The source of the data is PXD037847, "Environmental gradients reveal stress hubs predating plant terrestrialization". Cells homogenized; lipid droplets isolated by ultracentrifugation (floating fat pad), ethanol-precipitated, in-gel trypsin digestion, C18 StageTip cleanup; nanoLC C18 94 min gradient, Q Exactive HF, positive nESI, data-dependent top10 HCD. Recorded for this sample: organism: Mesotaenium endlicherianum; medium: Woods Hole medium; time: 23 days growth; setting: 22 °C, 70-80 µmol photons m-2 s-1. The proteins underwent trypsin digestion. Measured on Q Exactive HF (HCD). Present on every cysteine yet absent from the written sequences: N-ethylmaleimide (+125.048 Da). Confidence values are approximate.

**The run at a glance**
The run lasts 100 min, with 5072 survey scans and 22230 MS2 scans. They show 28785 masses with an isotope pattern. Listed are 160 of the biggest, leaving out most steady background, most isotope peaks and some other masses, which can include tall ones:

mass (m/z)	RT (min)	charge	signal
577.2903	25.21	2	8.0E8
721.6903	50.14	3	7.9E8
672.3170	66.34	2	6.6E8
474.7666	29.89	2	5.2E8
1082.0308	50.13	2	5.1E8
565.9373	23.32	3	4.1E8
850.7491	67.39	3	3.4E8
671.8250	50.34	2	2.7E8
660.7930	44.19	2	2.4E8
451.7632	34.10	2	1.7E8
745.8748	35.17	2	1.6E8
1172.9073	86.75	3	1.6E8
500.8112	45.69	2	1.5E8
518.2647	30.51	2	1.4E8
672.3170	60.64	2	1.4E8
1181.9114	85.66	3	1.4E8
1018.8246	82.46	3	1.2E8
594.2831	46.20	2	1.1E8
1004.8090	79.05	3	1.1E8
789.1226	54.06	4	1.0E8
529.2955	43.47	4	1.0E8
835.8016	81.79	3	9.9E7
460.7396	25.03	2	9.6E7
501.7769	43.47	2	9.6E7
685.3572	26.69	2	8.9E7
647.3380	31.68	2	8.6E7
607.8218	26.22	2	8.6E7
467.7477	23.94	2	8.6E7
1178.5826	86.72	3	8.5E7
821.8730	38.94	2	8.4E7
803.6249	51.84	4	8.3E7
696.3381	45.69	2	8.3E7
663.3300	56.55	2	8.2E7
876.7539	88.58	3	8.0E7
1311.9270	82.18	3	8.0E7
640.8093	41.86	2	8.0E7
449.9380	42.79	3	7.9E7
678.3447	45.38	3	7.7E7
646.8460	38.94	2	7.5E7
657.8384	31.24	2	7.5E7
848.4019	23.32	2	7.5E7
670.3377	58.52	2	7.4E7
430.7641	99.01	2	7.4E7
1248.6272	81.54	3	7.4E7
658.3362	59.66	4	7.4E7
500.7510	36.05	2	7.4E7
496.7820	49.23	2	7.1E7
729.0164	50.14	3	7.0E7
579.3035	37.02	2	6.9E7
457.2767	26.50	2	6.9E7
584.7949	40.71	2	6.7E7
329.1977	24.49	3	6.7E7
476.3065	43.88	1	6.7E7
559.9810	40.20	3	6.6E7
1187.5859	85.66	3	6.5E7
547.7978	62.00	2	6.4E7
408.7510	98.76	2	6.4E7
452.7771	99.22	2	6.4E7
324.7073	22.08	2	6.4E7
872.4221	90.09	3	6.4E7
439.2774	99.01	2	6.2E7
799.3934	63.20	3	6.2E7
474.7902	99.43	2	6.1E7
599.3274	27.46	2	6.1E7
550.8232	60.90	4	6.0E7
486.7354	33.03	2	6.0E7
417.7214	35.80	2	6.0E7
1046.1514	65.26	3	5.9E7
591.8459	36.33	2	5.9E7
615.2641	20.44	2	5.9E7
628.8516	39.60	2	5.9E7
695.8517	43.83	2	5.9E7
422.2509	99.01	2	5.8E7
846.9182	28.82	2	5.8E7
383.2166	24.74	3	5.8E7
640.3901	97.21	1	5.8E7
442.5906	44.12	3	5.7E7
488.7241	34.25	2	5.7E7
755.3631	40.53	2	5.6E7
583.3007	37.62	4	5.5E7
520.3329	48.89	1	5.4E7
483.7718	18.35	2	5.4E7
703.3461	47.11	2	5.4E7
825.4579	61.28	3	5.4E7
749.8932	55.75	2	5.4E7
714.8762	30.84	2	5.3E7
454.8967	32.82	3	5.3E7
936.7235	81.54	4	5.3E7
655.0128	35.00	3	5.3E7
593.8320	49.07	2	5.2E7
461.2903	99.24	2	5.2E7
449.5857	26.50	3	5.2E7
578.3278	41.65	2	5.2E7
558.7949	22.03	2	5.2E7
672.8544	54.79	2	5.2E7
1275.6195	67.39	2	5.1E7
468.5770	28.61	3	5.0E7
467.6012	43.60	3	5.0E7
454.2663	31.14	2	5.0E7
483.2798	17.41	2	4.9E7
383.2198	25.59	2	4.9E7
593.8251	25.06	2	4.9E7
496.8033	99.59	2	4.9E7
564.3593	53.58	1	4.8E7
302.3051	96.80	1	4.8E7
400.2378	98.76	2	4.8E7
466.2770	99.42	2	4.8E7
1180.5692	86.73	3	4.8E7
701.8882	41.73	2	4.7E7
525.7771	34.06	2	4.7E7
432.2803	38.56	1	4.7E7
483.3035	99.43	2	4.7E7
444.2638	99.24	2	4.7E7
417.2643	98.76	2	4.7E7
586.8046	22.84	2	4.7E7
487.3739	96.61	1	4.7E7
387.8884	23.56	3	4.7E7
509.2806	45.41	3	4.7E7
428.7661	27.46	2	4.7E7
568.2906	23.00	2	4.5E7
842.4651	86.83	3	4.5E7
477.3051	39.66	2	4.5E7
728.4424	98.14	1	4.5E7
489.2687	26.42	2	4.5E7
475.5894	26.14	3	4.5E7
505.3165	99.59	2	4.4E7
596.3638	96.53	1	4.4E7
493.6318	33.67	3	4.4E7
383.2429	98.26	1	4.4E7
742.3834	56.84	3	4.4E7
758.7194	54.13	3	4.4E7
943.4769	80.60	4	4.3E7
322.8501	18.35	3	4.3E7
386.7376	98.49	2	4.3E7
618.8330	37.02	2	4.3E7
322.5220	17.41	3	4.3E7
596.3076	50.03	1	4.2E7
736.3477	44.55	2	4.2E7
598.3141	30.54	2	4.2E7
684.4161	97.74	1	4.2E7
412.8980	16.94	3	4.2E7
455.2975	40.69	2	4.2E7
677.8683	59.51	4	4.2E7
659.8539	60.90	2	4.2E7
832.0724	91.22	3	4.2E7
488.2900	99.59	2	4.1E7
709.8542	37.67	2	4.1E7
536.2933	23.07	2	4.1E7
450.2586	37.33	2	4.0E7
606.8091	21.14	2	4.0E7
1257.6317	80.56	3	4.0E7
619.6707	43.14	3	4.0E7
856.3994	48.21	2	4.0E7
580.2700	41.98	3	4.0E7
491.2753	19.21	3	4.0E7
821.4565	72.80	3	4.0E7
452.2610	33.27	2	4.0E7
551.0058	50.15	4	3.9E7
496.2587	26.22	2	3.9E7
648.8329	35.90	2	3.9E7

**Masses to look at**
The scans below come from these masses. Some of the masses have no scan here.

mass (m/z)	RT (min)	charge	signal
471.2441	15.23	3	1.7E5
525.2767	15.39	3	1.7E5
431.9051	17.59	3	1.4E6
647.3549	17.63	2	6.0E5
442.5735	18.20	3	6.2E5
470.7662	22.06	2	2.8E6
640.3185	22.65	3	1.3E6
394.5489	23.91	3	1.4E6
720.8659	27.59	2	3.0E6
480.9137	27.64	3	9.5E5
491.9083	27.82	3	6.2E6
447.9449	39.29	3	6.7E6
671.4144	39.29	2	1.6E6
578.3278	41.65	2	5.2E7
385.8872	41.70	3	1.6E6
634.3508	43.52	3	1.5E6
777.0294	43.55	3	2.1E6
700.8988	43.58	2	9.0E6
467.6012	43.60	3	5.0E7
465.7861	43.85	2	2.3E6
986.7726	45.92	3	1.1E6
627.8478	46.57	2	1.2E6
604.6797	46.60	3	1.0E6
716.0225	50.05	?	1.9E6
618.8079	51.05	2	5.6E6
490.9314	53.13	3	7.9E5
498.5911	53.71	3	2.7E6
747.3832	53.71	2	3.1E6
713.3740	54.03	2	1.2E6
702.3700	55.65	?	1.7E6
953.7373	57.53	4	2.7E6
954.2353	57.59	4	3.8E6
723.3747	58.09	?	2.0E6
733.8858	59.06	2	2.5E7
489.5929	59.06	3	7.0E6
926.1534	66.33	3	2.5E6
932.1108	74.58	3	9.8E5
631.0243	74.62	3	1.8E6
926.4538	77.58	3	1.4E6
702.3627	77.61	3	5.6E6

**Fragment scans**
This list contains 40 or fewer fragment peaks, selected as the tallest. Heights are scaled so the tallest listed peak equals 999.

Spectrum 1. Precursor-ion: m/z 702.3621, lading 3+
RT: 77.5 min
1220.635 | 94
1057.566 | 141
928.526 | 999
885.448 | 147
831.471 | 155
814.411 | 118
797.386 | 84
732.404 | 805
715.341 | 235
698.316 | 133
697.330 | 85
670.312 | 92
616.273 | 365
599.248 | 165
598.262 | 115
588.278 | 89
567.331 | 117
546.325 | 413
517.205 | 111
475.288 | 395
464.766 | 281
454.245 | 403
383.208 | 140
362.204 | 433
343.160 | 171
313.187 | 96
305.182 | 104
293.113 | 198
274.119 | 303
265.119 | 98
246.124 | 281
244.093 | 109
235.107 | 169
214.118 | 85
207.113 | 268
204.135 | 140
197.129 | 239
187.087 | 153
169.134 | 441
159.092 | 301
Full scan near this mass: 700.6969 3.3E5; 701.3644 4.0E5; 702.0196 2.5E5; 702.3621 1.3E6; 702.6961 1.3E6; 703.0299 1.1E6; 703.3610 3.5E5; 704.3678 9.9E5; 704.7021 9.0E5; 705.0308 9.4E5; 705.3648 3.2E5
Match: DWTNVVVAYEPVWAIGTGK
Reliability: high
Fragment assignments:
imm. W	159.092
internal PV-CO	169.134
internal PV	197.129
y(2)+	204.135
internal AY-CO	207.113
internal NV	214.118
internal AY	235.107
internal YE-CO	265.119
a(2)+	274.119
internal YE	293.113
y(3)+	305.182
internal NVV	313.187
y(4)+	362.204
internal PVW	383.208
internal PVWA	454.245
y(9)++	464.766
y(5)+	475.288
b(4)+	517.205
y(6)+	546.325
internal PVWAI	567.331
a(5)+	588.278
b(5)-H2O+	598.262
b(5)-NH3+	599.248
b(5)+	616.273
b(6)-H2O+	697.330
b(6)-NH3+	698.316
b(6)+	715.341
y(7)+	732.404
b(7)-NH3+	797.386
b(7)+	814.411
y(8)+	831.471
b(8)+	885.448
y(9)+	928.526
y(10)+	1057.566
y(11)+	1220.635

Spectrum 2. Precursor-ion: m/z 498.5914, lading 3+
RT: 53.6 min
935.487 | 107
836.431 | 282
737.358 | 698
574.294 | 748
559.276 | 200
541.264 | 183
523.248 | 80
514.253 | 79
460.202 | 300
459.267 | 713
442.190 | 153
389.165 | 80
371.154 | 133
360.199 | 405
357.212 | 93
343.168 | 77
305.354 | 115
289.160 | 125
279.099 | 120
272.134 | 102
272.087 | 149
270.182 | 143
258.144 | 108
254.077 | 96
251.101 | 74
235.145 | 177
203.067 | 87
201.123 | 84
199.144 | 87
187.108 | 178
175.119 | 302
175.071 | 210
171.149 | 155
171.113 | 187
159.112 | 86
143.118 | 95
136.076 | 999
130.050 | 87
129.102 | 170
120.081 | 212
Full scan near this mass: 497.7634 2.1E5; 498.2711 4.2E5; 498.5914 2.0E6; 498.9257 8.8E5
Match: DSSVAVVVYDVANR
Reliability: high
Fragment assignments:
imm. Y	136.076
internal VA-CO	143.118
internal SV-CO	159.112
internal VA	171.113
internal VV-CO	171.149
a(2)+	175.071
y(1)+	175.119
internal SV	187.108
internal VV	199.144
b(2)+	203.067
internal YD-CO	251.101
internal SVA	258.144
internal VAV	270.182
b(3)-H2O+	272.087
y(2)-NH3+	272.134
internal YD	279.099
y(2)+	289.160
y(3)-NH3+	343.168
internal SVAV	357.212
y(3)+	360.199
b(4)-H2O+	371.154
b(4)+	389.165
b(5)-H2O+	442.190
y(4)+	459.267
b(5)+	460.202
b(6)-H2O+	541.264
b(6)+	559.276
y(5)+	574.294
y(6)+	737.358
y(7)+	836.431
y(8)+	935.487

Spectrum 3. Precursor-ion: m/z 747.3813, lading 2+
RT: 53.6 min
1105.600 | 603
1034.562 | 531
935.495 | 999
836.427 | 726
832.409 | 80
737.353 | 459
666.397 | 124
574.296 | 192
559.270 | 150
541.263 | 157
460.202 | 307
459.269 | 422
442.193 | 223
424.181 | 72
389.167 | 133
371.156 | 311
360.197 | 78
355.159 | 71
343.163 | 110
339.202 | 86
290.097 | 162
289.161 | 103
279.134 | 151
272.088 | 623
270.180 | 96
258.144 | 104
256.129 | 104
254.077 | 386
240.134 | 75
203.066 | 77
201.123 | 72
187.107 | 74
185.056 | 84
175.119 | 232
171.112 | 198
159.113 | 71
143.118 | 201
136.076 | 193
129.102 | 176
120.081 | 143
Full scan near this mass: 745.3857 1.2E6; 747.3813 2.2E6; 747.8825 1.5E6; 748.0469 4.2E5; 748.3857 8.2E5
Same neutral mass as scan 2, at another charge and at about the same time. The peaks in common include scan 2's y(1)+, y(2)+, y(3)+, y(4)+, y(5)+, y(6)+, y(7)+ and y(8)+.
Match: DSSVAVVVYDVANR
Reliability: high
Fragment assignments:
imm. Y	136.076
internal VA-CO	143.118
internal SV-CO	159.113
internal VA	171.112
y(1)+	175.119
b(2)-H2O+	185.056
internal SV	187.107
b(2)+	203.066
internal SVA-H2O	240.134
internal SVA	258.144
internal VAV	270.180
b(3)-H2O+	272.088
y(2)+	289.161
b(3)+	290.097
y(3)+	360.197
b(4)-H2O+	371.156
b(4)+	389.167
b(5)-H2O+	442.193
y(4)+	459.269
b(5)+	460.202
b(6)-H2O+	541.263
b(6)+	559.270
y(5)+	574.296
y(6)+	737.353
y(7)+	836.427
y(8)+	935.495
y(9)+	1034.562
y(10)+	1105.600

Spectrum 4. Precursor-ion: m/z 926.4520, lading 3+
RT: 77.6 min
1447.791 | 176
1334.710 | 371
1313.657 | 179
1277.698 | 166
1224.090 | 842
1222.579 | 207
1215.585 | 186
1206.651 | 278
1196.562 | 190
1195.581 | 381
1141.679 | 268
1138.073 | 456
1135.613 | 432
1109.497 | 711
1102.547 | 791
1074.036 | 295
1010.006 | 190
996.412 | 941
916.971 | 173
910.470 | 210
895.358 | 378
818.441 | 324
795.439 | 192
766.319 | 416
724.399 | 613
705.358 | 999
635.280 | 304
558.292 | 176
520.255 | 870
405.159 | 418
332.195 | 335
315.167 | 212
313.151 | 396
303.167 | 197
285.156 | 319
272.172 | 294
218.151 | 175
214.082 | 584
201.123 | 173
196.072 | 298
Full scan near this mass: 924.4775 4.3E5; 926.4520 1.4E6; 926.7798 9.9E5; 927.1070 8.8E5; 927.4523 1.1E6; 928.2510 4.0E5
Match: GSSVGDAGGAADRVLNQLLTEMDGMNAK
Reliability: high
Fragment assignments:
y(2)-NH3+	201.123
b(3)-H2O+	214.082
y(2)+	218.151
b(4)-H2O+	313.151
y(3)-NH3+	315.167
y(3)+	332.195
y(5)+	520.255
y(6)+	635.280
y(7)+	766.319
y(8)+	895.358
y(16)++	916.971
y(9)+	996.412
y(18)++	1010.006
y(20)++	1074.036
y(21)++	1102.547
y(10)+	1109.497
y(22)++	1138.073
y(23)++	1195.581
y(24)-NH3++	1215.585
y(11)+	1222.579
y(24)++	1224.090
b(15)+	1313.657

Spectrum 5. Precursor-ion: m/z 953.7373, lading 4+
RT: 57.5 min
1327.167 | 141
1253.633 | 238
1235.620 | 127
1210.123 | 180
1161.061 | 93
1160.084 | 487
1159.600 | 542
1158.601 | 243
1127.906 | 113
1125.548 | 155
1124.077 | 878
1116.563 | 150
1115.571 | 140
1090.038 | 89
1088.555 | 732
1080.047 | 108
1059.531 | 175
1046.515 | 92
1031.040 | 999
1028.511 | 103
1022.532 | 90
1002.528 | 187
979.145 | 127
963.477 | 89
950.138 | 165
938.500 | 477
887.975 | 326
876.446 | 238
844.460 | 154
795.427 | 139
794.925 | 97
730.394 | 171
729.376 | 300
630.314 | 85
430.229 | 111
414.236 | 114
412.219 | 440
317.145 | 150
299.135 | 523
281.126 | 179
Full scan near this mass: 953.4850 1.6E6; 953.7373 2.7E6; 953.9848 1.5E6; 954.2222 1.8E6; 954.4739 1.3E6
Match: NTTLPTSKSEVFSTAADGQTSVEINVLQGEREFVR picked at isotope +1
Reliability: fairly high
Fragment assignments:
b(3)-H2O+	299.135
b(3)+	317.145
b(4)-H2O+	412.219
internal PTSK	414.236
b(4)+	430.229
internal PTSKSE	630.314
y(13)++	794.925
y(13)++ isotope	795.427
y(14)++	844.460
y(15)++	887.975
y(16)++	938.500
y(17)++	1002.528
y(18)-NH3++	1022.532
y(18)++	1031.040
b(10)+	1059.531
y(19)-NH3++	1080.047
y(19)++	1088.555
y(20)++	1124.077
y(31)+++	1127.906
b(11)+	1158.601
y(21)++	1159.600
y(22)++	1210.123
y(23)++	1253.633
y(24)++	1327.167

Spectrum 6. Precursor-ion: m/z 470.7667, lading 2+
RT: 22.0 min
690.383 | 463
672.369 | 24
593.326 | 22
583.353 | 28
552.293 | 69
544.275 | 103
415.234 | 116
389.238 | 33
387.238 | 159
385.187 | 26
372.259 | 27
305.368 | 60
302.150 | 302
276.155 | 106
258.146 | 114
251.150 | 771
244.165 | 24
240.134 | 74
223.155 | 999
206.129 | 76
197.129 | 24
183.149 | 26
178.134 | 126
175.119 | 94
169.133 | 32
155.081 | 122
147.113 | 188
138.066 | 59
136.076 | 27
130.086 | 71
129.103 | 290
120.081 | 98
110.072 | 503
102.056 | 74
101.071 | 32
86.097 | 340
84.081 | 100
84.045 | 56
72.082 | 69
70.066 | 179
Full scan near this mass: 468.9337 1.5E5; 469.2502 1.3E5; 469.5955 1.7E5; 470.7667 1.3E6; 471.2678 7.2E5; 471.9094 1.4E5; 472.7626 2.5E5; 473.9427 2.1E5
Match: HLPGFIEK
Reliability: fairly high
Fragment assignments:
imm. P	70.066
imm. E-H2O	84.045
imm. K-NH3	84.081
imm. L/I	86.097
imm. E	102.056
imm. H	110.072
imm. F	120.081
y(1)-H2O+	129.103
y(1)-NH3+	130.086
y(1)+	147.113
internal PG	155.081
a(2)+	223.155
b(2)+	251.150
y(2)-H2O+	258.146
y(2)+	276.155
internal PGF	302.150
y(3)+	389.238
internal LPGF	415.234
internal PGFIE	544.275
b(5)+	552.293
y(5)+	593.326
y(6)-H2O+	672.369
y(6)+	690.383

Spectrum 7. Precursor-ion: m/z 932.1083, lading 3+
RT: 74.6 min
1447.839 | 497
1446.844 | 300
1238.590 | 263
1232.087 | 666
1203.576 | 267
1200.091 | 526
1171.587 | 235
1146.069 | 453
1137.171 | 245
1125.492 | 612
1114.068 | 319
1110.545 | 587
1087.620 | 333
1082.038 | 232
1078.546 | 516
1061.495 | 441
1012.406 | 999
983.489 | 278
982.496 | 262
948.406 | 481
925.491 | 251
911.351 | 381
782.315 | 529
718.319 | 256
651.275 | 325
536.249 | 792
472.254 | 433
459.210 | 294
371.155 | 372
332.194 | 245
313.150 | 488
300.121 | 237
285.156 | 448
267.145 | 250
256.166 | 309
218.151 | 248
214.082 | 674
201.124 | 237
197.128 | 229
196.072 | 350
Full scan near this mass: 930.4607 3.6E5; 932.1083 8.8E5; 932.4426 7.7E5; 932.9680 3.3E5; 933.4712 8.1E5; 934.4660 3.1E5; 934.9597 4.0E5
Match: GSSVGDAGGAADRVLNQLLTEMDGM(ox)NAK picked at isotope +1
Reliability: high
Fragment assignments:
y(2)-NH3+	201.124
b(3)-H2O+	214.082
y(2)+	218.151
b(4)-H2O+	313.150
y(3)+	332.194
y(5)-CH4SO+	472.254
y(5)+	536.249
y(6)+	651.275
y(7)-CH4SO+	718.319
y(7)+	782.315
y(8)+	911.351
y(9)-CH4SO+	948.406
y(17)++	982.496
y(9)+	1012.406
y(10)-CH4SO+	1061.495
y(21)-CH4SO++	1078.546
y(20)++	1082.038
y(21)++	1110.545
y(22)-CH4SO++	1114.068
y(10)+	1125.492
y(22)++	1146.069
y(24)-CH4SO++	1200.091
y(23)++	1203.576
y(24)++	1232.087
y(11)+	1238.590

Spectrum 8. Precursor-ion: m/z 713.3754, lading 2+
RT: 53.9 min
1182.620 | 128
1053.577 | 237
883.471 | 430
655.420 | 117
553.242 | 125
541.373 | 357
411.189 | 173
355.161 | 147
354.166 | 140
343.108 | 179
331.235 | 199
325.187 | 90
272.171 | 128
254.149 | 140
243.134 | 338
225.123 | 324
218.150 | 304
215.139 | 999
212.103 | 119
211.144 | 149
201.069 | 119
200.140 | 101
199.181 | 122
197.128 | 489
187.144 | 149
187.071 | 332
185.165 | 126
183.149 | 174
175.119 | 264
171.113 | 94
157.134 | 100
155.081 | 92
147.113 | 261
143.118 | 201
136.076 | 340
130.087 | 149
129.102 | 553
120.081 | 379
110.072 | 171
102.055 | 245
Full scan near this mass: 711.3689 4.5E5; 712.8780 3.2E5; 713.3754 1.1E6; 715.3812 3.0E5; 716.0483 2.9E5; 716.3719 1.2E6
Match: ELEGICNPIIAK picked at isotope +1
Reliability: medium
Runners-up: ELEGLCNPIIAK picked at isotope +1 - very low
Fragment assignments (best match):
a(1)+	102.055
y(1)-H2O+	129.102
y(1)-NH3+	130.087
internal GI-CO	143.118
y(1)+	147.113
internal GI	171.113
internal PI-CO	183.149
internal EG	187.071
y(2)-H2O+	200.140
internal PI	211.144
internal NP	212.103
a(2)+	215.139
y(2)+	218.150
b(2)-H2O+	225.123
b(2)+	243.134
internal NPI	325.187
y(3)+	331.235
internal CN	343.108
b(3)-H2O+	354.166
b(4)-H2O+	411.189
y(5)+	541.373
internal ICNP	553.242
y(6)+	655.420
y(7)+	883.471
y(9)+	1053.577
y(10)+	1182.620

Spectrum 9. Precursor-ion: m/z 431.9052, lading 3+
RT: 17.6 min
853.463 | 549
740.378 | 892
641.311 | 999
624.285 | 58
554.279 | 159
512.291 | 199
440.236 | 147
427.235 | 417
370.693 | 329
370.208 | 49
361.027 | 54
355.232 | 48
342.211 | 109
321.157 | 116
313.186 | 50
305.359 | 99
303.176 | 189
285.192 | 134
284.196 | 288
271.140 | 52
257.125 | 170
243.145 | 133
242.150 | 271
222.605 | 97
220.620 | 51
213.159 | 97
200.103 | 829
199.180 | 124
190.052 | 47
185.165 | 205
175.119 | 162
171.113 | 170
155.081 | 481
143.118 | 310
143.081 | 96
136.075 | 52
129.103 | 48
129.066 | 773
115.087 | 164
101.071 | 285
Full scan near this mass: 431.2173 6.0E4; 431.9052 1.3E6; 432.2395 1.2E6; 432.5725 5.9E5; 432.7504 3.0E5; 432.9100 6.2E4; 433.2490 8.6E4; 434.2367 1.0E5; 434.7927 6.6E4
Match: AGAAGIIVSNHGAR
Reliability: high
Fragment assignments:
a(2)+	101.071
internal AA-CO	115.087
b(2)+	129.066
internal AA	143.081
internal GI-CO	143.118
internal GI	171.113
y(1)+	175.119
internal IV-CO	185.165
b(3)+	200.103
internal IV	213.159
y(4)++	220.620
internal AGI	242.150
a(4)+	243.145
internal GAAG	257.125
b(4)+	271.140
internal GII	284.196
y(3)+	303.176
internal AAGI	313.186
y(6)++	321.157
internal AGII	355.232
y(7)++	370.693
y(8)++	427.235
y(4)+	440.236
y(10)++	512.291
y(5)+	554.279
y(6)-NH3+	624.285
y(6)+	641.311
y(7)+	740.378
y(8)+	853.463

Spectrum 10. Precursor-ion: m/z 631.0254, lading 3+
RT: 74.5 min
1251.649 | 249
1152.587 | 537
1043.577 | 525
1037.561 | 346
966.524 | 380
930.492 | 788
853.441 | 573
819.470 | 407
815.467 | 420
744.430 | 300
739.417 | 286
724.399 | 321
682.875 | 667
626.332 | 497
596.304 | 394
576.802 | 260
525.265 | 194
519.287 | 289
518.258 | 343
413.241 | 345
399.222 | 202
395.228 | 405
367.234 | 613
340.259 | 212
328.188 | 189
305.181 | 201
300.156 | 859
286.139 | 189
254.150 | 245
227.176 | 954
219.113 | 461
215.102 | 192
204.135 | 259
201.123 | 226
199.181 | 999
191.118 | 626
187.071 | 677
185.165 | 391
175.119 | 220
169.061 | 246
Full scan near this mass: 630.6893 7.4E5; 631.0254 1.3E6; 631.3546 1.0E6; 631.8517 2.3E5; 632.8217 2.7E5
Match: EGLVLLIDAIEKAGYTGK picked at isotope +1
Reliability: high
Fragment assignments:
b(2)-H2O+	169.061
b(2)+	187.071
y(2)+	204.135
b(3)+	300.156
y(3)+	305.181
internal LLI	340.259
b(4)+	399.222
internal LIDA	413.241
y(10)++	519.287
y(5)+	525.265
y(11)++	576.802
y(6)+	596.304
y(7)+	724.399
y(8)+	853.441
y(9)+	966.524
y(10)+	1037.561
y(11)+	1152.587

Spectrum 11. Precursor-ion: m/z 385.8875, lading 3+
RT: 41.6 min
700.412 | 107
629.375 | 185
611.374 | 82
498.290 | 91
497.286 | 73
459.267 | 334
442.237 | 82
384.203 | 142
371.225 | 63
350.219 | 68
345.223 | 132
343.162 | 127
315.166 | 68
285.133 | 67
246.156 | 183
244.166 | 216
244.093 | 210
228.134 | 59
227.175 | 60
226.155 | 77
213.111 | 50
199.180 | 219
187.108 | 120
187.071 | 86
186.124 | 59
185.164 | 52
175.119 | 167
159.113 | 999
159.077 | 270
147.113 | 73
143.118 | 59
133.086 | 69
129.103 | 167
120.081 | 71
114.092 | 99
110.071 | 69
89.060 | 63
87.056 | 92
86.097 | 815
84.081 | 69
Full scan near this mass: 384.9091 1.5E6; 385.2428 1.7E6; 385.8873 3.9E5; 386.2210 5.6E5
Match: DAGVIAGLNVAR
Reliability: high
Fragment assignments:
imm. L/I	86.097
imm. N	87.056
a(2)+	159.077
y(1)+	175.119
b(2)+	187.071
internal LN	228.134
b(3)+	244.093
y(2)+	246.156
a(4)+	315.166
b(4)+	343.162
y(3)+	345.223
y(4)-NH3+	442.237
y(4)+	459.267
y(6)+	629.375
y(7)+	700.412

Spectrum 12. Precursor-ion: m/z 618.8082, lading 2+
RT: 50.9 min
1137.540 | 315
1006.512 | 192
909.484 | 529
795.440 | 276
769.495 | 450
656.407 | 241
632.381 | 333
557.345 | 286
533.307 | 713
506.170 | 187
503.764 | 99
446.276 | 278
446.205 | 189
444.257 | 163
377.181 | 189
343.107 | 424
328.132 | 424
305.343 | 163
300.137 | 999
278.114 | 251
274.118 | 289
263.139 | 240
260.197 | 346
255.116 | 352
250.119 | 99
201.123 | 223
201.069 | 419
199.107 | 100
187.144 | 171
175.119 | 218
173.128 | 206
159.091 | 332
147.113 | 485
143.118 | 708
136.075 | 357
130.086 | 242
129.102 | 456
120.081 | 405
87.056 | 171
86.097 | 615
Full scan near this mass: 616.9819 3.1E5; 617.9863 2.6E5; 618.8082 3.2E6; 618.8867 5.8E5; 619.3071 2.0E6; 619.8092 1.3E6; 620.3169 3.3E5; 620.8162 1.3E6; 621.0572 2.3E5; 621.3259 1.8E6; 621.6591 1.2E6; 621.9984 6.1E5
Match: VCNYVSWIK
Reliability: high
Fragment assignments:
imm. L/I	86.097
imm. N	87.056
y(1)-H2O+	129.102
y(1)-NH3+	130.086
imm. Y	136.075
y(1)+	147.113
imm. W	159.091
internal NY-CO	250.119
y(2)+	260.197
internal YV	263.139
internal SW	274.118
internal NY	278.114
a(2)+	300.137
b(2)+	328.132
internal CN	343.107
internal NYV	377.181
y(3)+	446.276
internal CNY	506.170
y(4)+	533.307
y(5)+	632.381
y(6)+	795.440
y(7)+	909.484
y(8)+	1137.540

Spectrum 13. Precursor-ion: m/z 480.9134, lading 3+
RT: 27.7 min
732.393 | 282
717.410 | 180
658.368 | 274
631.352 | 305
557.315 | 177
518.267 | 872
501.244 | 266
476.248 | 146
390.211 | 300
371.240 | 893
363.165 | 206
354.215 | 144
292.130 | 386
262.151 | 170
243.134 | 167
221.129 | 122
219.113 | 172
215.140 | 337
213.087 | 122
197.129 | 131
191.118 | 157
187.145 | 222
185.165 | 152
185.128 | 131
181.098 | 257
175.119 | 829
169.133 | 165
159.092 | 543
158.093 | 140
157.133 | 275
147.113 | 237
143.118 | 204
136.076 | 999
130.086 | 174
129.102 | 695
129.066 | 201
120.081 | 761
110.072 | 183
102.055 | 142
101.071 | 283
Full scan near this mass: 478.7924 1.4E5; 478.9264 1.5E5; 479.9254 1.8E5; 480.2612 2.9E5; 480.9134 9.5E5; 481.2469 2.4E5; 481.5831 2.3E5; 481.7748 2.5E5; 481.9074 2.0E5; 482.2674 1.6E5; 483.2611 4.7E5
Match: YQAFAQTLQQSR
Reliability: high
Fragment assignments:
imm. Q	101.071
imm. F	120.081
imm. Y	136.076
y(1)-NH3+	158.093
y(1)+	175.119
internal TL-CO	187.145
internal AF-CO	191.118
internal TL-H2O	197.129
internal TL	215.140
internal AF	219.113
y(2)+	262.151
b(2)+	292.130
b(3)+	363.165
y(3)+	390.211
y(4)-NH3+	501.244
y(4)+	518.267
y(5)+	631.352
y(6)+	732.393

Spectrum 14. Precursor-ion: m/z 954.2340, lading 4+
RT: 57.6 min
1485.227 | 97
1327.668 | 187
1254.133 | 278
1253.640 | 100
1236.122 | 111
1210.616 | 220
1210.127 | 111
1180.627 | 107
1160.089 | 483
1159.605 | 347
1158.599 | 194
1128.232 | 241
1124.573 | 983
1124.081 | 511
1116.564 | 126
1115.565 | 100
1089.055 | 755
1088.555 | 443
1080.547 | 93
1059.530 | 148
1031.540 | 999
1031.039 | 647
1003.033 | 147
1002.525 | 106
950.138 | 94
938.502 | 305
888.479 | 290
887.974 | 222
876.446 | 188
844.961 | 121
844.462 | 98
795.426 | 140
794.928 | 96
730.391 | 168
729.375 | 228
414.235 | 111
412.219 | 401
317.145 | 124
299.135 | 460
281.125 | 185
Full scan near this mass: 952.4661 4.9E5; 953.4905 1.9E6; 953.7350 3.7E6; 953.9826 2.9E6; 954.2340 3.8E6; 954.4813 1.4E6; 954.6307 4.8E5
Match: NTTLPTSKSEVFSTAADGQ(deam)TSVEINVLQGEREFVR picked at isotope +2
Reliability: medium
Runners-up: NTTLPTSKSEVFSTAADGQTSVEINVLQGEREFVR picked at isotope +3 - very low
Fragment assignments (best match):
b(3)-H2O+	299.135
b(3)+	317.145
b(4)-H2O+	412.219
internal PTSK	414.235
y(12)++	730.391
y(13)++	794.928
y(13)++ isotope	795.426
y(14)++	844.462
y(14)++ isotope	844.961
y(15)++	887.974
y(15)++ isotope	888.479
y(16)++	938.502
y(8)-H2O+	1002.525
y(17)++	1003.033
y(18)++	1031.540
b(10)+	1059.530
y(19)-NH3++	1080.547
y(19)++	1089.055
y(20)-H2O++	1115.565
y(9)-NH3+	1116.564
y(20)++	1124.573
y(31)+++	1128.232
b(11)+	1158.599
b(11)+ isotope	1159.605
y(21)++	1160.089
y(22)++	1210.616
y(23)++	1254.133
y(24)++	1327.668
y(27)++	1485.227

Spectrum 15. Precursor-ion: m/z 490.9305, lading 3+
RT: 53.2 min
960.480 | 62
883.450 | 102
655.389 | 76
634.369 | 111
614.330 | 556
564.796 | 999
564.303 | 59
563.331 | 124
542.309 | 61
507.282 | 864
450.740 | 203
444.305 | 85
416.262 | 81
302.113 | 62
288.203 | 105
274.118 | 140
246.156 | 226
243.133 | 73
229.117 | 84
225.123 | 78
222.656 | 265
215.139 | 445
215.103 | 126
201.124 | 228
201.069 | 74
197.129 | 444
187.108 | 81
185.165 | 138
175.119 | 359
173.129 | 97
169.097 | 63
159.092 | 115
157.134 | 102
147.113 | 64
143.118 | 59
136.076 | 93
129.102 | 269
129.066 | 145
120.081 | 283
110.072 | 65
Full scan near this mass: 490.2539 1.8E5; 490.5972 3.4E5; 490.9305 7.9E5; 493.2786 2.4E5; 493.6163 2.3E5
Match: EIVDLCLDRIR picked at isotope +1
Reliability: high
Fragment assignments:
y(1)+	175.119
internal VD-CO	187.108
internal DL-CO	201.124
internal VD	215.103
a(2)+	215.139
y(3)++	222.656
b(2)-H2O+	225.123
internal DL	229.117
b(2)+	243.133
y(2)+	288.203
y(3)+	444.305
y(6)++	450.740
y(7)++	507.282
y(4)-NH3+	542.309
y(8)++	564.796
y(9)++	614.330
y(5)-NH3+	655.389
y(6)-NH3+	883.450

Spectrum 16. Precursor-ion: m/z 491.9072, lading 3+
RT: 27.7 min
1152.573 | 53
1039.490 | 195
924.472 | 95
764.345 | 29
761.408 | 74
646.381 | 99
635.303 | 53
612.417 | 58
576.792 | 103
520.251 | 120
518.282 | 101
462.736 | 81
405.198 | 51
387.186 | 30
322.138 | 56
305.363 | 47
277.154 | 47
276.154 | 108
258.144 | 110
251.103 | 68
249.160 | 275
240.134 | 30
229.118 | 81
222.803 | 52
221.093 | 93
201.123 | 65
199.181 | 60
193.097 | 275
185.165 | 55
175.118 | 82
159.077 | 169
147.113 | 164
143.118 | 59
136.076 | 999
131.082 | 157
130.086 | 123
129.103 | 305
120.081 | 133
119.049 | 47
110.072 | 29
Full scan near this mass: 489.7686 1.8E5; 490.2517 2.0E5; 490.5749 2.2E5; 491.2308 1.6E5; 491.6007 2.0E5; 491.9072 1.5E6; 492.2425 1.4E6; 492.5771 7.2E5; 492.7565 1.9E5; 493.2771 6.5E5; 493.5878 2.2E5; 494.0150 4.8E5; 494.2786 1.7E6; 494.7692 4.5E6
Match: TGYIDYDKLEEK
Reliability: high
Fragment assignments:
y(1)-H2O+	129.103
y(1)-NH3+	130.086
a(2)+	131.082
imm. Y	136.076
y(1)+	147.113
b(2)+	159.077
internal GY-CO	193.097
internal ID-CO	201.123
internal GY	221.093
internal ID	229.118
internal YI-CO	249.160
y(2)-H2O+	258.144
y(2)+	276.154
internal YI	277.154
b(3)+	322.138
y(3)-H2O+	387.186
y(3)+	405.198
y(7)++	462.736
y(4)+	518.282
y(8)++	520.251
y(9)++	576.792
y(5)+	646.381
y(6)+	761.408
y(7)+	924.472
y(8)+	1039.490
y(9)+	1152.573

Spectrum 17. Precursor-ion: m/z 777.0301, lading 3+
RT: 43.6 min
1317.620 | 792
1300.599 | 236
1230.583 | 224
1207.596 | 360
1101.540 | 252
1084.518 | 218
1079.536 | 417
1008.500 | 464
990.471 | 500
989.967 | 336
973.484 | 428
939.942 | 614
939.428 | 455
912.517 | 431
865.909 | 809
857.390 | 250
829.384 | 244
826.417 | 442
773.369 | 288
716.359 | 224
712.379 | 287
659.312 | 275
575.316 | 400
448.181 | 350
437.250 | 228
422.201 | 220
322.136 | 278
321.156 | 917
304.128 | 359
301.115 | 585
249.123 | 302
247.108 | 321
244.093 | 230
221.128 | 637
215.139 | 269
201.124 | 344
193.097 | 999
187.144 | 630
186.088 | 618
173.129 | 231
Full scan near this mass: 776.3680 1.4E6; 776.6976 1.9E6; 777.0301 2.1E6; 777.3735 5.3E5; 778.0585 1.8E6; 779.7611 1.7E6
Match: GAGYTFGQDISEQFNHSNNLK picked at isotope +2
Reliability: high
Fragment assignments:
b(3)+	186.088
internal GQD	301.115
internal FGQD	448.181
y(5)+	575.316
y(11)++	659.312
y(6)+	712.379
y(13)++	773.369
y(7)+	826.417
y(15)-NH3++	857.390
y(15)++	865.909
y(8)+	973.484
y(17)++	989.967
y(17)++ isotope	990.471
y(9)-NH3+	1084.518
y(9)+	1101.540
y(10)+	1230.583
y(11)-NH3+	1300.599
y(11)+	1317.620

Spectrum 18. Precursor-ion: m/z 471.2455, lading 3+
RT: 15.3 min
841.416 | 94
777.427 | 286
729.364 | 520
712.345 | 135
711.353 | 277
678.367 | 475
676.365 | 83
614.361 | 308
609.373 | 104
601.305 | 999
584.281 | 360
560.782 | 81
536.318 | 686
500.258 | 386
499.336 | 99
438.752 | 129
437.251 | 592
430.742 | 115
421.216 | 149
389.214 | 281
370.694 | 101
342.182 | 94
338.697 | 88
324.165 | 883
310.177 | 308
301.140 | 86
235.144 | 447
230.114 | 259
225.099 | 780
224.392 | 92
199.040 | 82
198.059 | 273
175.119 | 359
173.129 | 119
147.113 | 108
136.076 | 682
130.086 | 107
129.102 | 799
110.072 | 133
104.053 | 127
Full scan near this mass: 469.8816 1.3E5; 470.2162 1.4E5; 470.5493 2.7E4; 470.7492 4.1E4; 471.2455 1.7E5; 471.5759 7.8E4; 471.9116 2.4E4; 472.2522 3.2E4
Match: SHVIVM(ox)GATNRPN
Reliability: high
Fragment assignments:
imm. M	104.053
imm. H	110.072
b(2)+	225.099
y(2)+	230.114
b(3)+	324.165
b(6)++	342.182
b(7)++	370.694
b(4)+	437.251
y(4)+	500.258
b(5)+	536.318
y(5)-NH3+	584.281
y(5)+	601.305
y(7)-H2O+	711.353
y(7)+	729.364

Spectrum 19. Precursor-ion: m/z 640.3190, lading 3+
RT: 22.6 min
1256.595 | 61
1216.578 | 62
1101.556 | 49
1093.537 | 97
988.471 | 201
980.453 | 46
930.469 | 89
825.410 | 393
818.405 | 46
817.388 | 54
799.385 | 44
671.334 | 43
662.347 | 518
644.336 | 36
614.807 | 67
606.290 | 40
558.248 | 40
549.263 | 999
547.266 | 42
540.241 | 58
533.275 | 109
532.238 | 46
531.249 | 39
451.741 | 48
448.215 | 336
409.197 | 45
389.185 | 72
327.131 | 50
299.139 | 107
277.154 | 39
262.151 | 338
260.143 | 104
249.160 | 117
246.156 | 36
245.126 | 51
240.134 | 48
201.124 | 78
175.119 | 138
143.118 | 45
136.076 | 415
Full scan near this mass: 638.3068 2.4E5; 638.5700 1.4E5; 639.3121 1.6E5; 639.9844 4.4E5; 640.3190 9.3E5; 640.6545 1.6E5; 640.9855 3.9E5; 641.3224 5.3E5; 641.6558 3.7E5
Match: MKEGQKEVYYITGESR picked at isotope +1
Reliability: high
Fragment assignments:
imm. Y	136.076
y(1)+	175.119
y(2)-NH3+	245.126
internal YI-CO	249.160
b(2)+	260.143
y(2)+	262.151
internal YI	277.154
internal YY-CO	299.139
internal YY	327.131
b(3)+	389.185
y(4)+	448.215
y(5)-H2O+	531.249
y(5)-NH3+	532.238
b(9)++	547.266
y(5)+	549.263
y(6)-H2O+	644.336
y(6)+	662.347
y(7)+	825.410
b(8)+	930.469
y(8)+	988.471
b(9)+	1093.537
y(10)+	1216.578
b(10)+	1256.595

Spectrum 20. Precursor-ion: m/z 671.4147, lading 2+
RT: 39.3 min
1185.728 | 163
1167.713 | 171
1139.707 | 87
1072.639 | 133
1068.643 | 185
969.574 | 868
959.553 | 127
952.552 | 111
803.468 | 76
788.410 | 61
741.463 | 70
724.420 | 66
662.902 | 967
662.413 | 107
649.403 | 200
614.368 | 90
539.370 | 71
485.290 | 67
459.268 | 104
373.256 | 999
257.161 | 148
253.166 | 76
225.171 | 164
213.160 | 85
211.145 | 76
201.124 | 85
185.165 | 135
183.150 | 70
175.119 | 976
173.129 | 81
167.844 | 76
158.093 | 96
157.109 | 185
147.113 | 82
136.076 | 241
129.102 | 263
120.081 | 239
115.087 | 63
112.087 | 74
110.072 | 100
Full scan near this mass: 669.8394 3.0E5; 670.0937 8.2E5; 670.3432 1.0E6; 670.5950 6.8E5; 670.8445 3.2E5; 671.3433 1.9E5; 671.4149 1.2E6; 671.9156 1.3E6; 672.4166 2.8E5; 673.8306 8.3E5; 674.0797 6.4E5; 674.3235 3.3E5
Match: RLLGVTTLDVVR
Reliability: high
Fragment assignments:
imm. R-NH3	112.087
y(1)-H2O+	157.109
y(1)-NH3+	158.093
internal VT-CO	173.129
y(1)+	175.119
internal VT	201.124
b(2)-NH3+	253.166
y(2)-NH3+	257.161
y(3)+	373.256
b(9)++	485.290
b(5)+	539.370
precursor-H2O++	662.413
precursor-NH3++	662.902
b(7)+	741.463
y(7)+	803.468
b(9)-NH3+	952.552
y(9)+	959.553
b(9)+	969.574
b(10)+	1068.643
y(10)+	1072.639
b(11)+	1167.713
y(11)+	1185.728

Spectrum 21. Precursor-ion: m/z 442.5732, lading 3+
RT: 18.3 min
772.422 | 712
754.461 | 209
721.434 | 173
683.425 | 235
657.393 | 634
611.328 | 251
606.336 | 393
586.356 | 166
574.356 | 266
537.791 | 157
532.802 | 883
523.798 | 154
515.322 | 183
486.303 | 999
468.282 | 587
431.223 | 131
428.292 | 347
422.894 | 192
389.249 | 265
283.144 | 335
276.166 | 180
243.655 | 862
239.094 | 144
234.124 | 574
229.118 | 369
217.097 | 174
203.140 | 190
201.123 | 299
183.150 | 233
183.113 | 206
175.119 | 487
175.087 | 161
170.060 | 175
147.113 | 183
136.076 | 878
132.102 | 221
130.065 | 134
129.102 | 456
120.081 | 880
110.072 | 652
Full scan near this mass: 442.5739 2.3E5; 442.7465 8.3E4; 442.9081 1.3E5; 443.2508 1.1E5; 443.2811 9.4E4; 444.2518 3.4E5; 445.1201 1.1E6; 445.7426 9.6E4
Match: NFEGRVHPLTR
Reliability: high
Fragment assignments:
imm. H	110.072
imm. F	120.081
y(1)+	175.119
a(2)+	234.124
y(4)++	243.655
y(2)+	276.166
y(3)+	389.249
y(8)++	468.282
y(4)+	486.303
y(9)-H2O++	523.798
y(9)++	532.802
y(10)++	606.336

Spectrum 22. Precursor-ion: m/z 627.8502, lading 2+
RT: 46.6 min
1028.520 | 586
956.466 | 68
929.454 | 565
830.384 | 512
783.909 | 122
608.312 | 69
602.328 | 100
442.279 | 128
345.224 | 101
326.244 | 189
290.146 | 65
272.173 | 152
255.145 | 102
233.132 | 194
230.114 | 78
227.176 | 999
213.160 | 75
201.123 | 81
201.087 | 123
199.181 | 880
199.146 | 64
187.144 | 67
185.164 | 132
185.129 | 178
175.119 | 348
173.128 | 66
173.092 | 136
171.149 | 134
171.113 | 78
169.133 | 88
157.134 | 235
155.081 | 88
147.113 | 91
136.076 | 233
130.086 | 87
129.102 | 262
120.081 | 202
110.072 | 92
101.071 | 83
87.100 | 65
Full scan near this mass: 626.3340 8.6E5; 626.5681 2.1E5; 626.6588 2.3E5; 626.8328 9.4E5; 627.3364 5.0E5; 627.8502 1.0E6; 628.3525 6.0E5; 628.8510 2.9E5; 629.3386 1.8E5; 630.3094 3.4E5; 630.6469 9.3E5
Match: LLVVCQEGLR
Reliability: high
Fragment assignments:
imm. Q	101.071
internal GL	171.113
internal VV-CO	171.149
y(1)+	175.119
internal LV-CO	185.164
internal VV	199.146
a(2)+	199.181
internal LV	213.160
b(2)+	227.176
b(3)+	326.244
y(3)+	345.224
y(5)+	602.328
y(6)+	830.384
y(7)+	929.454
y(8)+	1028.520

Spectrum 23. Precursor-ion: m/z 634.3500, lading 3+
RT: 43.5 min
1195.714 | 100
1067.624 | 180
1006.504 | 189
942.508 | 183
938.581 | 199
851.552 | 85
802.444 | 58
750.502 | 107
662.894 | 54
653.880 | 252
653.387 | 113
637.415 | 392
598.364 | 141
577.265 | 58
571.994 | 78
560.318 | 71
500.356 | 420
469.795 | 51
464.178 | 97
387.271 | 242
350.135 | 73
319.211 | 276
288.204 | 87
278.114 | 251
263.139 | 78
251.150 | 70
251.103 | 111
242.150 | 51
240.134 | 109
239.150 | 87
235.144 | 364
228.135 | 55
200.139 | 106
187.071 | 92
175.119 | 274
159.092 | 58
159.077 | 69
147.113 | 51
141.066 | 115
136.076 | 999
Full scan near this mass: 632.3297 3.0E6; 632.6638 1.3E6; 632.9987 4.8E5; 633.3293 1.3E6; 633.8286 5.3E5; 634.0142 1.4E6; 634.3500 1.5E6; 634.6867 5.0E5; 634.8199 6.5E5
Match: ADYNIQKESTLHLVLR picked at isotope +1
Reliability: fairly high
Fragment assignments:
imm. Y	136.076
a(2)+	159.077
y(1)+	175.119
b(2)+	187.071
internal NI-CO	200.139
internal NI	228.135
internal IQ	242.150
internal LH	251.150
internal YN	278.114
y(2)+	288.204
y(5)++	319.211
b(3)+	350.135
y(3)+	387.271
b(4)+	464.178
y(8)++	469.795
y(4)+	500.356
y(14)+++	571.994
b(5)+	577.265
y(10)++	598.364
y(5)+	637.415
y(11)-H2O++	653.387
y(11)-NH3++	653.880
y(6)+	750.502
y(7)+	851.552
y(8)+	938.581
y(9)+	1067.624
y(10)+	1195.714

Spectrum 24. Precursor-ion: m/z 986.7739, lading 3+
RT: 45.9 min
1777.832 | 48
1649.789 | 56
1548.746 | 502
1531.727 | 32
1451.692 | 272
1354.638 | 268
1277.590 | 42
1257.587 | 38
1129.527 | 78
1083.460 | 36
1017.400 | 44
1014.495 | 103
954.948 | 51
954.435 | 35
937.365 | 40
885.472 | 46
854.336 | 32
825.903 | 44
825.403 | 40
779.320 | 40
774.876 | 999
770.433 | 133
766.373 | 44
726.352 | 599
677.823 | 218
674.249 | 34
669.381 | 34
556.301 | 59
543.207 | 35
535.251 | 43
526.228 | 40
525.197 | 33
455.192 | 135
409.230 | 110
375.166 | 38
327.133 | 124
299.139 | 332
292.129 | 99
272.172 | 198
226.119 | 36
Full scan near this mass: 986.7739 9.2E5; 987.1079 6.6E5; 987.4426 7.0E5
Match: YYQAGSSEMFGSTPPPQSESSPFHPRS
Reliability: low
Fragment assignments:
a(2)+	299.139
b(2)+	327.133
b(3)+	455.192
b(4)+	526.228
y(14)-H2O++	766.373
y(15)++	825.903
b(9)+	1017.400
y(14)-H2O+	1531.727
y(17)-NH3+	1777.832

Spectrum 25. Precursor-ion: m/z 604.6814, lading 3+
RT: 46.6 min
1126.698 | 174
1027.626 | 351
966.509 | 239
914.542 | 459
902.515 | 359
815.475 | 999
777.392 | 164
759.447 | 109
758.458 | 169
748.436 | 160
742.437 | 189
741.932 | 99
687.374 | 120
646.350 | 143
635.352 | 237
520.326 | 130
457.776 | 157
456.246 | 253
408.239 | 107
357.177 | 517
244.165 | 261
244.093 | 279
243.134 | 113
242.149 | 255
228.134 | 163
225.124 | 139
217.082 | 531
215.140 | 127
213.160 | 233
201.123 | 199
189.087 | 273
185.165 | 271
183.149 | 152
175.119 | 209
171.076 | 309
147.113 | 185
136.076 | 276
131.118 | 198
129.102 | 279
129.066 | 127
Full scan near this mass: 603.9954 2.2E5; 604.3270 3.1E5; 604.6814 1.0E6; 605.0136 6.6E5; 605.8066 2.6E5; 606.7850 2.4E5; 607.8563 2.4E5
Match: SQIDEIVLVGGSTRIPK
Reliability: fairly high
Fragment assignments:
y(1)-H2O+	129.102
y(1)+	147.113
y(2)+	244.165
internal QID	357.177
y(8)++	408.239
y(9)++	457.776
y(14)++	742.437
y(7)+	758.458
y(8)+	815.475
y(9)+	914.542
y(10)+	1027.626
y(11)+	1126.698

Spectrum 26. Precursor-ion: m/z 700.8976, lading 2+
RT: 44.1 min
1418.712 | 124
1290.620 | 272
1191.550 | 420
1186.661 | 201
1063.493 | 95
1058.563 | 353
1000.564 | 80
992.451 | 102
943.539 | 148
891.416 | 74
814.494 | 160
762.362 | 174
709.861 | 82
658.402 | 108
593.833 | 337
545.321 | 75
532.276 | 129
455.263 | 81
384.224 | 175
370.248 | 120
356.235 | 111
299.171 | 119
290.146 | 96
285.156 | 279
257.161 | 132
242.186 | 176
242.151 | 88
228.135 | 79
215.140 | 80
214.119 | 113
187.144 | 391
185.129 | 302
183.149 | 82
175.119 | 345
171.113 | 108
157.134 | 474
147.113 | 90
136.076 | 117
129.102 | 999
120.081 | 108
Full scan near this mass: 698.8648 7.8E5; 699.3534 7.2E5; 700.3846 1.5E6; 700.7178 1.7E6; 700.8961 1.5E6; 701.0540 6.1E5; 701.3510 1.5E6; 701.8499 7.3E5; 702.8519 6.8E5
Match: TIKDEGVIALWR
Reliability: high
Fragment assignments:
y(1)+	175.119
a(2)+	187.144
b(2)+	215.140
y(4)+	545.321
y(10)++	593.833
y(5)+	658.402
y(7)+	814.494
y(8)+	943.539
y(9)+	1058.563
y(10)+	1186.661

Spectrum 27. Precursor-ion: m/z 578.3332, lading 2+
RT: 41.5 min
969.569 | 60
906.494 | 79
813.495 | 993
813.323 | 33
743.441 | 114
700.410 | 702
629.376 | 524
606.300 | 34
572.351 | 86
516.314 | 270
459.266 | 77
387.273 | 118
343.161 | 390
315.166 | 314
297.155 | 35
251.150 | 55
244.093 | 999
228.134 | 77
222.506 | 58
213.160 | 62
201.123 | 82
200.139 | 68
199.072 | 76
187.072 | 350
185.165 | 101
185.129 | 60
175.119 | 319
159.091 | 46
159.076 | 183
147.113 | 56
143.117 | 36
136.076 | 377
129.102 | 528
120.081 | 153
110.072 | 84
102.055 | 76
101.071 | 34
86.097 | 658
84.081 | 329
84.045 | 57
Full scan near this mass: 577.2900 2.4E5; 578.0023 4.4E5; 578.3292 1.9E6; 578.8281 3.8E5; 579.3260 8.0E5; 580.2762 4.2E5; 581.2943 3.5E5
The same neutral mass as scan 11, in a different charge state and at about the same time. The peaks in common include scan 11's b(2)+, b(3)+, b(4)+, y(1)+, y(4)+, y(6)+ and y(7)+.
Match: DAGVIAGLNVAR
Reliability: fairly high
Fragment assignments:
imm. L/I	86.097
a(2)+	159.076
y(1)+	175.119
internal IA	185.129
internal VI-CO	185.165
b(2)+	187.072
internal LN-CO	200.139
internal VI	213.160
internal LN	228.134
b(3)+	244.093
a(4)+	315.166
b(4)+	343.161
y(4)+	459.266
y(5)+	572.351
y(6)+	629.376
y(7)+	700.410
y(8)+	813.495

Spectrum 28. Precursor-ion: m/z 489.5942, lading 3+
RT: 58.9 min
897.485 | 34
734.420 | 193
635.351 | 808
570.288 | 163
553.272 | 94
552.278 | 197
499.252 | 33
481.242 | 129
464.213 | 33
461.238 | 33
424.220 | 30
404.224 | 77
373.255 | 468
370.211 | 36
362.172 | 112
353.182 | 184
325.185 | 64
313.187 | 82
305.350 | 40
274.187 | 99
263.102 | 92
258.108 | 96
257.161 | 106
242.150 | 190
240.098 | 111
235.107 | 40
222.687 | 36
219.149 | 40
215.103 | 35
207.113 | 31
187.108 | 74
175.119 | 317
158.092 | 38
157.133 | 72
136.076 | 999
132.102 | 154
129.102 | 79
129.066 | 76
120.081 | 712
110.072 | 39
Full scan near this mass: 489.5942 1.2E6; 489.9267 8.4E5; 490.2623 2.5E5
Match: EQIQAYVFDVVR
Reliability: high
Fragment assignments:
imm. F	120.081
imm. Y	136.076
y(1)-NH3+	158.092
y(1)+	175.119
internal DV-CO	187.108
internal AY-CO	207.113
internal DV	215.103
internal AY	235.107
b(2)-H2O+	240.098
internal QI	242.150
y(2)-NH3+	257.161
b(2)+	258.108
internal FD	263.102
y(2)+	274.187
internal IQA	313.187
b(3)-H2O+	353.182
internal VFD	362.172
internal QIQ	370.211
y(3)+	373.255
internal VFDV	461.238
b(4)-H2O+	481.242
b(4)+	499.252
b(5)-H2O+	552.278
b(5)+	570.288
y(5)+	635.351
y(6)+	734.420
y(7)+	897.485

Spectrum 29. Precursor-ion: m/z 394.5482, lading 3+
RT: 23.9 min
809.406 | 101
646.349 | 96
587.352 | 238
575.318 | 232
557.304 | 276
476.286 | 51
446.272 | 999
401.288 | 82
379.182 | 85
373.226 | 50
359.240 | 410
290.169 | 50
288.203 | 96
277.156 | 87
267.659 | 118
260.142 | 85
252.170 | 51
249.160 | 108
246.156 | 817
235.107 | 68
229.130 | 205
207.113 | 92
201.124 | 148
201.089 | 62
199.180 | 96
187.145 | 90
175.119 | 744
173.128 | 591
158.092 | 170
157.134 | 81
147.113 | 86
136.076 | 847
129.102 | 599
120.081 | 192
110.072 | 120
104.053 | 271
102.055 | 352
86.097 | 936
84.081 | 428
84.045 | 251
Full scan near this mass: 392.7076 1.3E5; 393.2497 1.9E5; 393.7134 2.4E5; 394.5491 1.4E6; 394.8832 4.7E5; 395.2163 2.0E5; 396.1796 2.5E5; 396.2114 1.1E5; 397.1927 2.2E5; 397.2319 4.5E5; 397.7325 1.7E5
Match: MKLYAESLAR
Reliability: high
Fragment assignments:
imm. E-H2O	84.045
imm. K-NH3	84.081
imm. L/I	86.097
imm. E	102.055
imm. M	104.053
imm. Y	136.076
y(1)-NH3+	158.092
internal SL-CO	173.128
y(1)+	175.119
internal AE	201.089
internal SL	201.124
internal YA-CO	207.113
y(2)-NH3+	229.130
internal YA	235.107
y(2)+	246.156
internal LY-CO	249.160
b(2)+	260.142
internal LY	277.156
y(3)+	359.240
b(3)+	373.226
y(4)+	446.272
internal KLYA	476.286
y(5)-H2O+	557.304
y(5)+	575.318
y(6)+	646.349

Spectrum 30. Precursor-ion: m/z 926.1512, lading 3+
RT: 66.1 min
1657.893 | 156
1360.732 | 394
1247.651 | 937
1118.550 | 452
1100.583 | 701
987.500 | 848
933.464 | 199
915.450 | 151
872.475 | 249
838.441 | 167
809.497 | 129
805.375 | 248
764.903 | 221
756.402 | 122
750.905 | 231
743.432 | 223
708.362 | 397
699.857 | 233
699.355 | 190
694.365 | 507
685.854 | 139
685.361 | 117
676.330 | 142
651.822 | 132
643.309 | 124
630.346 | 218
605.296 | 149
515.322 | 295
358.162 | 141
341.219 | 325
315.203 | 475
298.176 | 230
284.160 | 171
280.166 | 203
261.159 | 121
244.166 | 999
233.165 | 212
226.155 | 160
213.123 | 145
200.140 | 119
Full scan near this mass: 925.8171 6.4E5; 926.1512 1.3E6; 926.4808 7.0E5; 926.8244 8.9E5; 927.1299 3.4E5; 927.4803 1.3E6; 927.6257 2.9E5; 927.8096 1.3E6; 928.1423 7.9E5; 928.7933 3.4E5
Match: KAFEEAEKNAPSIIFIDEIDSIAPK picked at isotope +1
Reliability: high
Fragment assignments:
b(2)+	200.140
y(2)-H2O+	226.155
internal IF-CO	233.165
y(2)+	244.166
internal IF	261.159
y(3)-NH3+	298.176
y(3)+	315.203
internal IDE	358.162
y(5)+	515.322
b(5)+	605.296
y(6)+	630.346
b(12)-NH3++	643.309
b(12)++	651.822
b(6)+	676.330
b(13)-H2O++	699.355
b(13)-NH3++	699.857
b(13)++	708.362
y(7)+	743.432
b(14)++	764.903
b(7)+	805.375
b(15)++	838.441
y(8)+	872.475
b(8)-H2O+	915.450
b(8)+	933.464
y(9)+	987.500
y(10)+	1100.583
b(10)+	1118.550
y(11)+	1247.651
y(12)+	1360.732
y(15)+	1657.893

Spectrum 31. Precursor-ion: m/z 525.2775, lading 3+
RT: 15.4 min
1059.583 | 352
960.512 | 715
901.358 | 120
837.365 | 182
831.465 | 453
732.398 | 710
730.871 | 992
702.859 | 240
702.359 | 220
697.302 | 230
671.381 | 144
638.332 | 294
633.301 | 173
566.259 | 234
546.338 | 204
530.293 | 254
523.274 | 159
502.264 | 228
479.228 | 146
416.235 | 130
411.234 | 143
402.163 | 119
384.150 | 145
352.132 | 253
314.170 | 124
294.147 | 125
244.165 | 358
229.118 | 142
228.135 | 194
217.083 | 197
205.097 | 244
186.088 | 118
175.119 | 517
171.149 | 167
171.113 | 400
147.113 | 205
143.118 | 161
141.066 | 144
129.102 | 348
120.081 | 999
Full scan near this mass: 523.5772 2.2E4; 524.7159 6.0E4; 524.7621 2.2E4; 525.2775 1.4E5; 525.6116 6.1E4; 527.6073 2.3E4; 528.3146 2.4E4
Match: IGGASEVEVGEKKDR
Reliability: high
Fragment assignments:
a(2)+	143.118
b(2)+	171.113
y(1)+	175.119
internal GGA	186.088
internal SE	217.083
b(3)+	228.135
internal EV	229.118
y(7)++	416.235
y(9)++	530.293
y(4)+	546.338
y(11)++	638.332
y(13)++	702.359
y(13)++ isotope	702.859
y(14)++	730.871
y(6)+	732.398
y(7)+	831.465
y(8)+	960.512
y(9)+	1059.583

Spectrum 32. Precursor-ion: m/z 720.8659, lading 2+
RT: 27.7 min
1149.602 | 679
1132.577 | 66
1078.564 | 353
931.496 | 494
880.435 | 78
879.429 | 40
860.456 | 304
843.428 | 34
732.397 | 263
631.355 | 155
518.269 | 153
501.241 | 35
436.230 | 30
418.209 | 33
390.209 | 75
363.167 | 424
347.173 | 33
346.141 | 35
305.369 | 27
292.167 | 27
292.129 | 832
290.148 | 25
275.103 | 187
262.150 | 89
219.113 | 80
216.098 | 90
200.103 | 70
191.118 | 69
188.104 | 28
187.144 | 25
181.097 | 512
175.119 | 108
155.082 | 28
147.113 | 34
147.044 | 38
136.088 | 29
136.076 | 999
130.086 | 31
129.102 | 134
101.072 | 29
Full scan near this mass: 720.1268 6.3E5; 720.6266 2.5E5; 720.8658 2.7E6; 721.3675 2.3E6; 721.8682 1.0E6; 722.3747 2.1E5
Same neutral mass as scan 13, in a different charge state and at about the same time. Recurring here: that scan's b(2)+, b(3)+, y(1)+, y(2)+, y(3)+, y(4)+, y(5)+ and y(6)+.
Match: YQAFAQTLQQSR
Reliability: high
Fragment assignments:
imm. Q	101.072
imm. Y	136.076
y(1)+	175.119
internal QS-CO	188.104
internal AF-CO	191.118
internal QA	200.103
internal QS	216.098
internal AF	219.113
y(2)+	262.150
b(2)-NH3+	275.103
internal AFA	290.148
b(2)+	292.129
b(3)-NH3+	346.141
internal QAF	347.173
b(3)+	363.167
y(3)+	390.209
internal QAFA	418.209
y(4)-NH3+	501.241
y(4)+	518.269
y(5)+	631.355
y(6)+	732.397
y(7)-NH3+	843.428
y(7)+	860.456
y(8)+	931.496
y(9)+	1078.564
y(10)-NH3+	1132.577
y(10)+	1149.602

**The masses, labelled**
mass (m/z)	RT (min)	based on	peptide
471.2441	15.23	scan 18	SHVIVM(ox)GATNRPN
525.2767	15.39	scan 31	IGGASEVEVGEKKDR
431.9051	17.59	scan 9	AGAAGIIVSNHGAR
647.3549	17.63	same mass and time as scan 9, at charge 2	AGAAGIIVSNHGAR
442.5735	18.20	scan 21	NFEGRVHPLTR
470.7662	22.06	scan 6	HLPGFIEK
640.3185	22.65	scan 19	MKEGQKEVYYITGESR picked at isotope +1
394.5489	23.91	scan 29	MKLYAESLAR
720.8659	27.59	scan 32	YQAFAQTLQQSR
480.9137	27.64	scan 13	YQAFAQTLQQSR
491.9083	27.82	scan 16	TGYIDYDKLEEK
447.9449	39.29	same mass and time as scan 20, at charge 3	RLLGVTTLDVVR
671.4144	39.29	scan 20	RLLGVTTLDVVR
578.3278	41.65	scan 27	DAGVIAGLNVAR
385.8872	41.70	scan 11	DAGVIAGLNVAR
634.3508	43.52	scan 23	ADYNIQKESTLHLVLR picked at isotope +1
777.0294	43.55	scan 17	GAGYTFGQDISEQFNHSNNLK picked at isotope +2
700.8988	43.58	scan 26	TIKDEGVIALWR
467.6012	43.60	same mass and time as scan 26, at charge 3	TIKDEGVIALWR
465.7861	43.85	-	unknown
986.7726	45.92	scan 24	YYQAGSSEMFGSTPPPQSESSPFHPRS (uncertain)
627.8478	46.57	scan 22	LLVVCQEGLR
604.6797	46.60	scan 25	SQIDEIVLVGGSTRIPK
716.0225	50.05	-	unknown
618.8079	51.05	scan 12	VCNYVSWIK
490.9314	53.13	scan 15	EIVDLCLDRIR picked at isotope +1
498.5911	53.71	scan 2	DSSVAVVVYDVANR
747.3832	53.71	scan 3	DSSVAVVVYDVANR
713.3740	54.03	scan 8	ELEGICNPIIAK picked at isotope +1 (I or L uncertain)
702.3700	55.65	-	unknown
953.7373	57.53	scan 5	NTTLPTSKSEVFSTAADGQTSVEINVLQGEREFVR picked at isotope +1
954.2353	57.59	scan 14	NTTLPTSKSEVFSTAADGQ(deam)TSVEINVLQGEREFVR picked at isotope +2 (uncertain)
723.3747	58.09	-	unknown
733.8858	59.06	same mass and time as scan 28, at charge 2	EQIQAYVFDVVR
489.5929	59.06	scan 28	EQIQAYVFDVVR
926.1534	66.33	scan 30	KAFEEAEKNAPSIIFIDEIDSIAPK picked at isotope +1
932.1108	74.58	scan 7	GSSVGDAGGAADRVLNQLLTEMDGM(ox)NAK picked at isotope +1
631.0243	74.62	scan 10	EGLVLLIDAIEKAGYTGK picked at isotope +1
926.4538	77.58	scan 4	GSSVGDAGGAADRVLNQLLTEMDGMNAK
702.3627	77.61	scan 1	DWTNVVVAYEPVWAIGTGK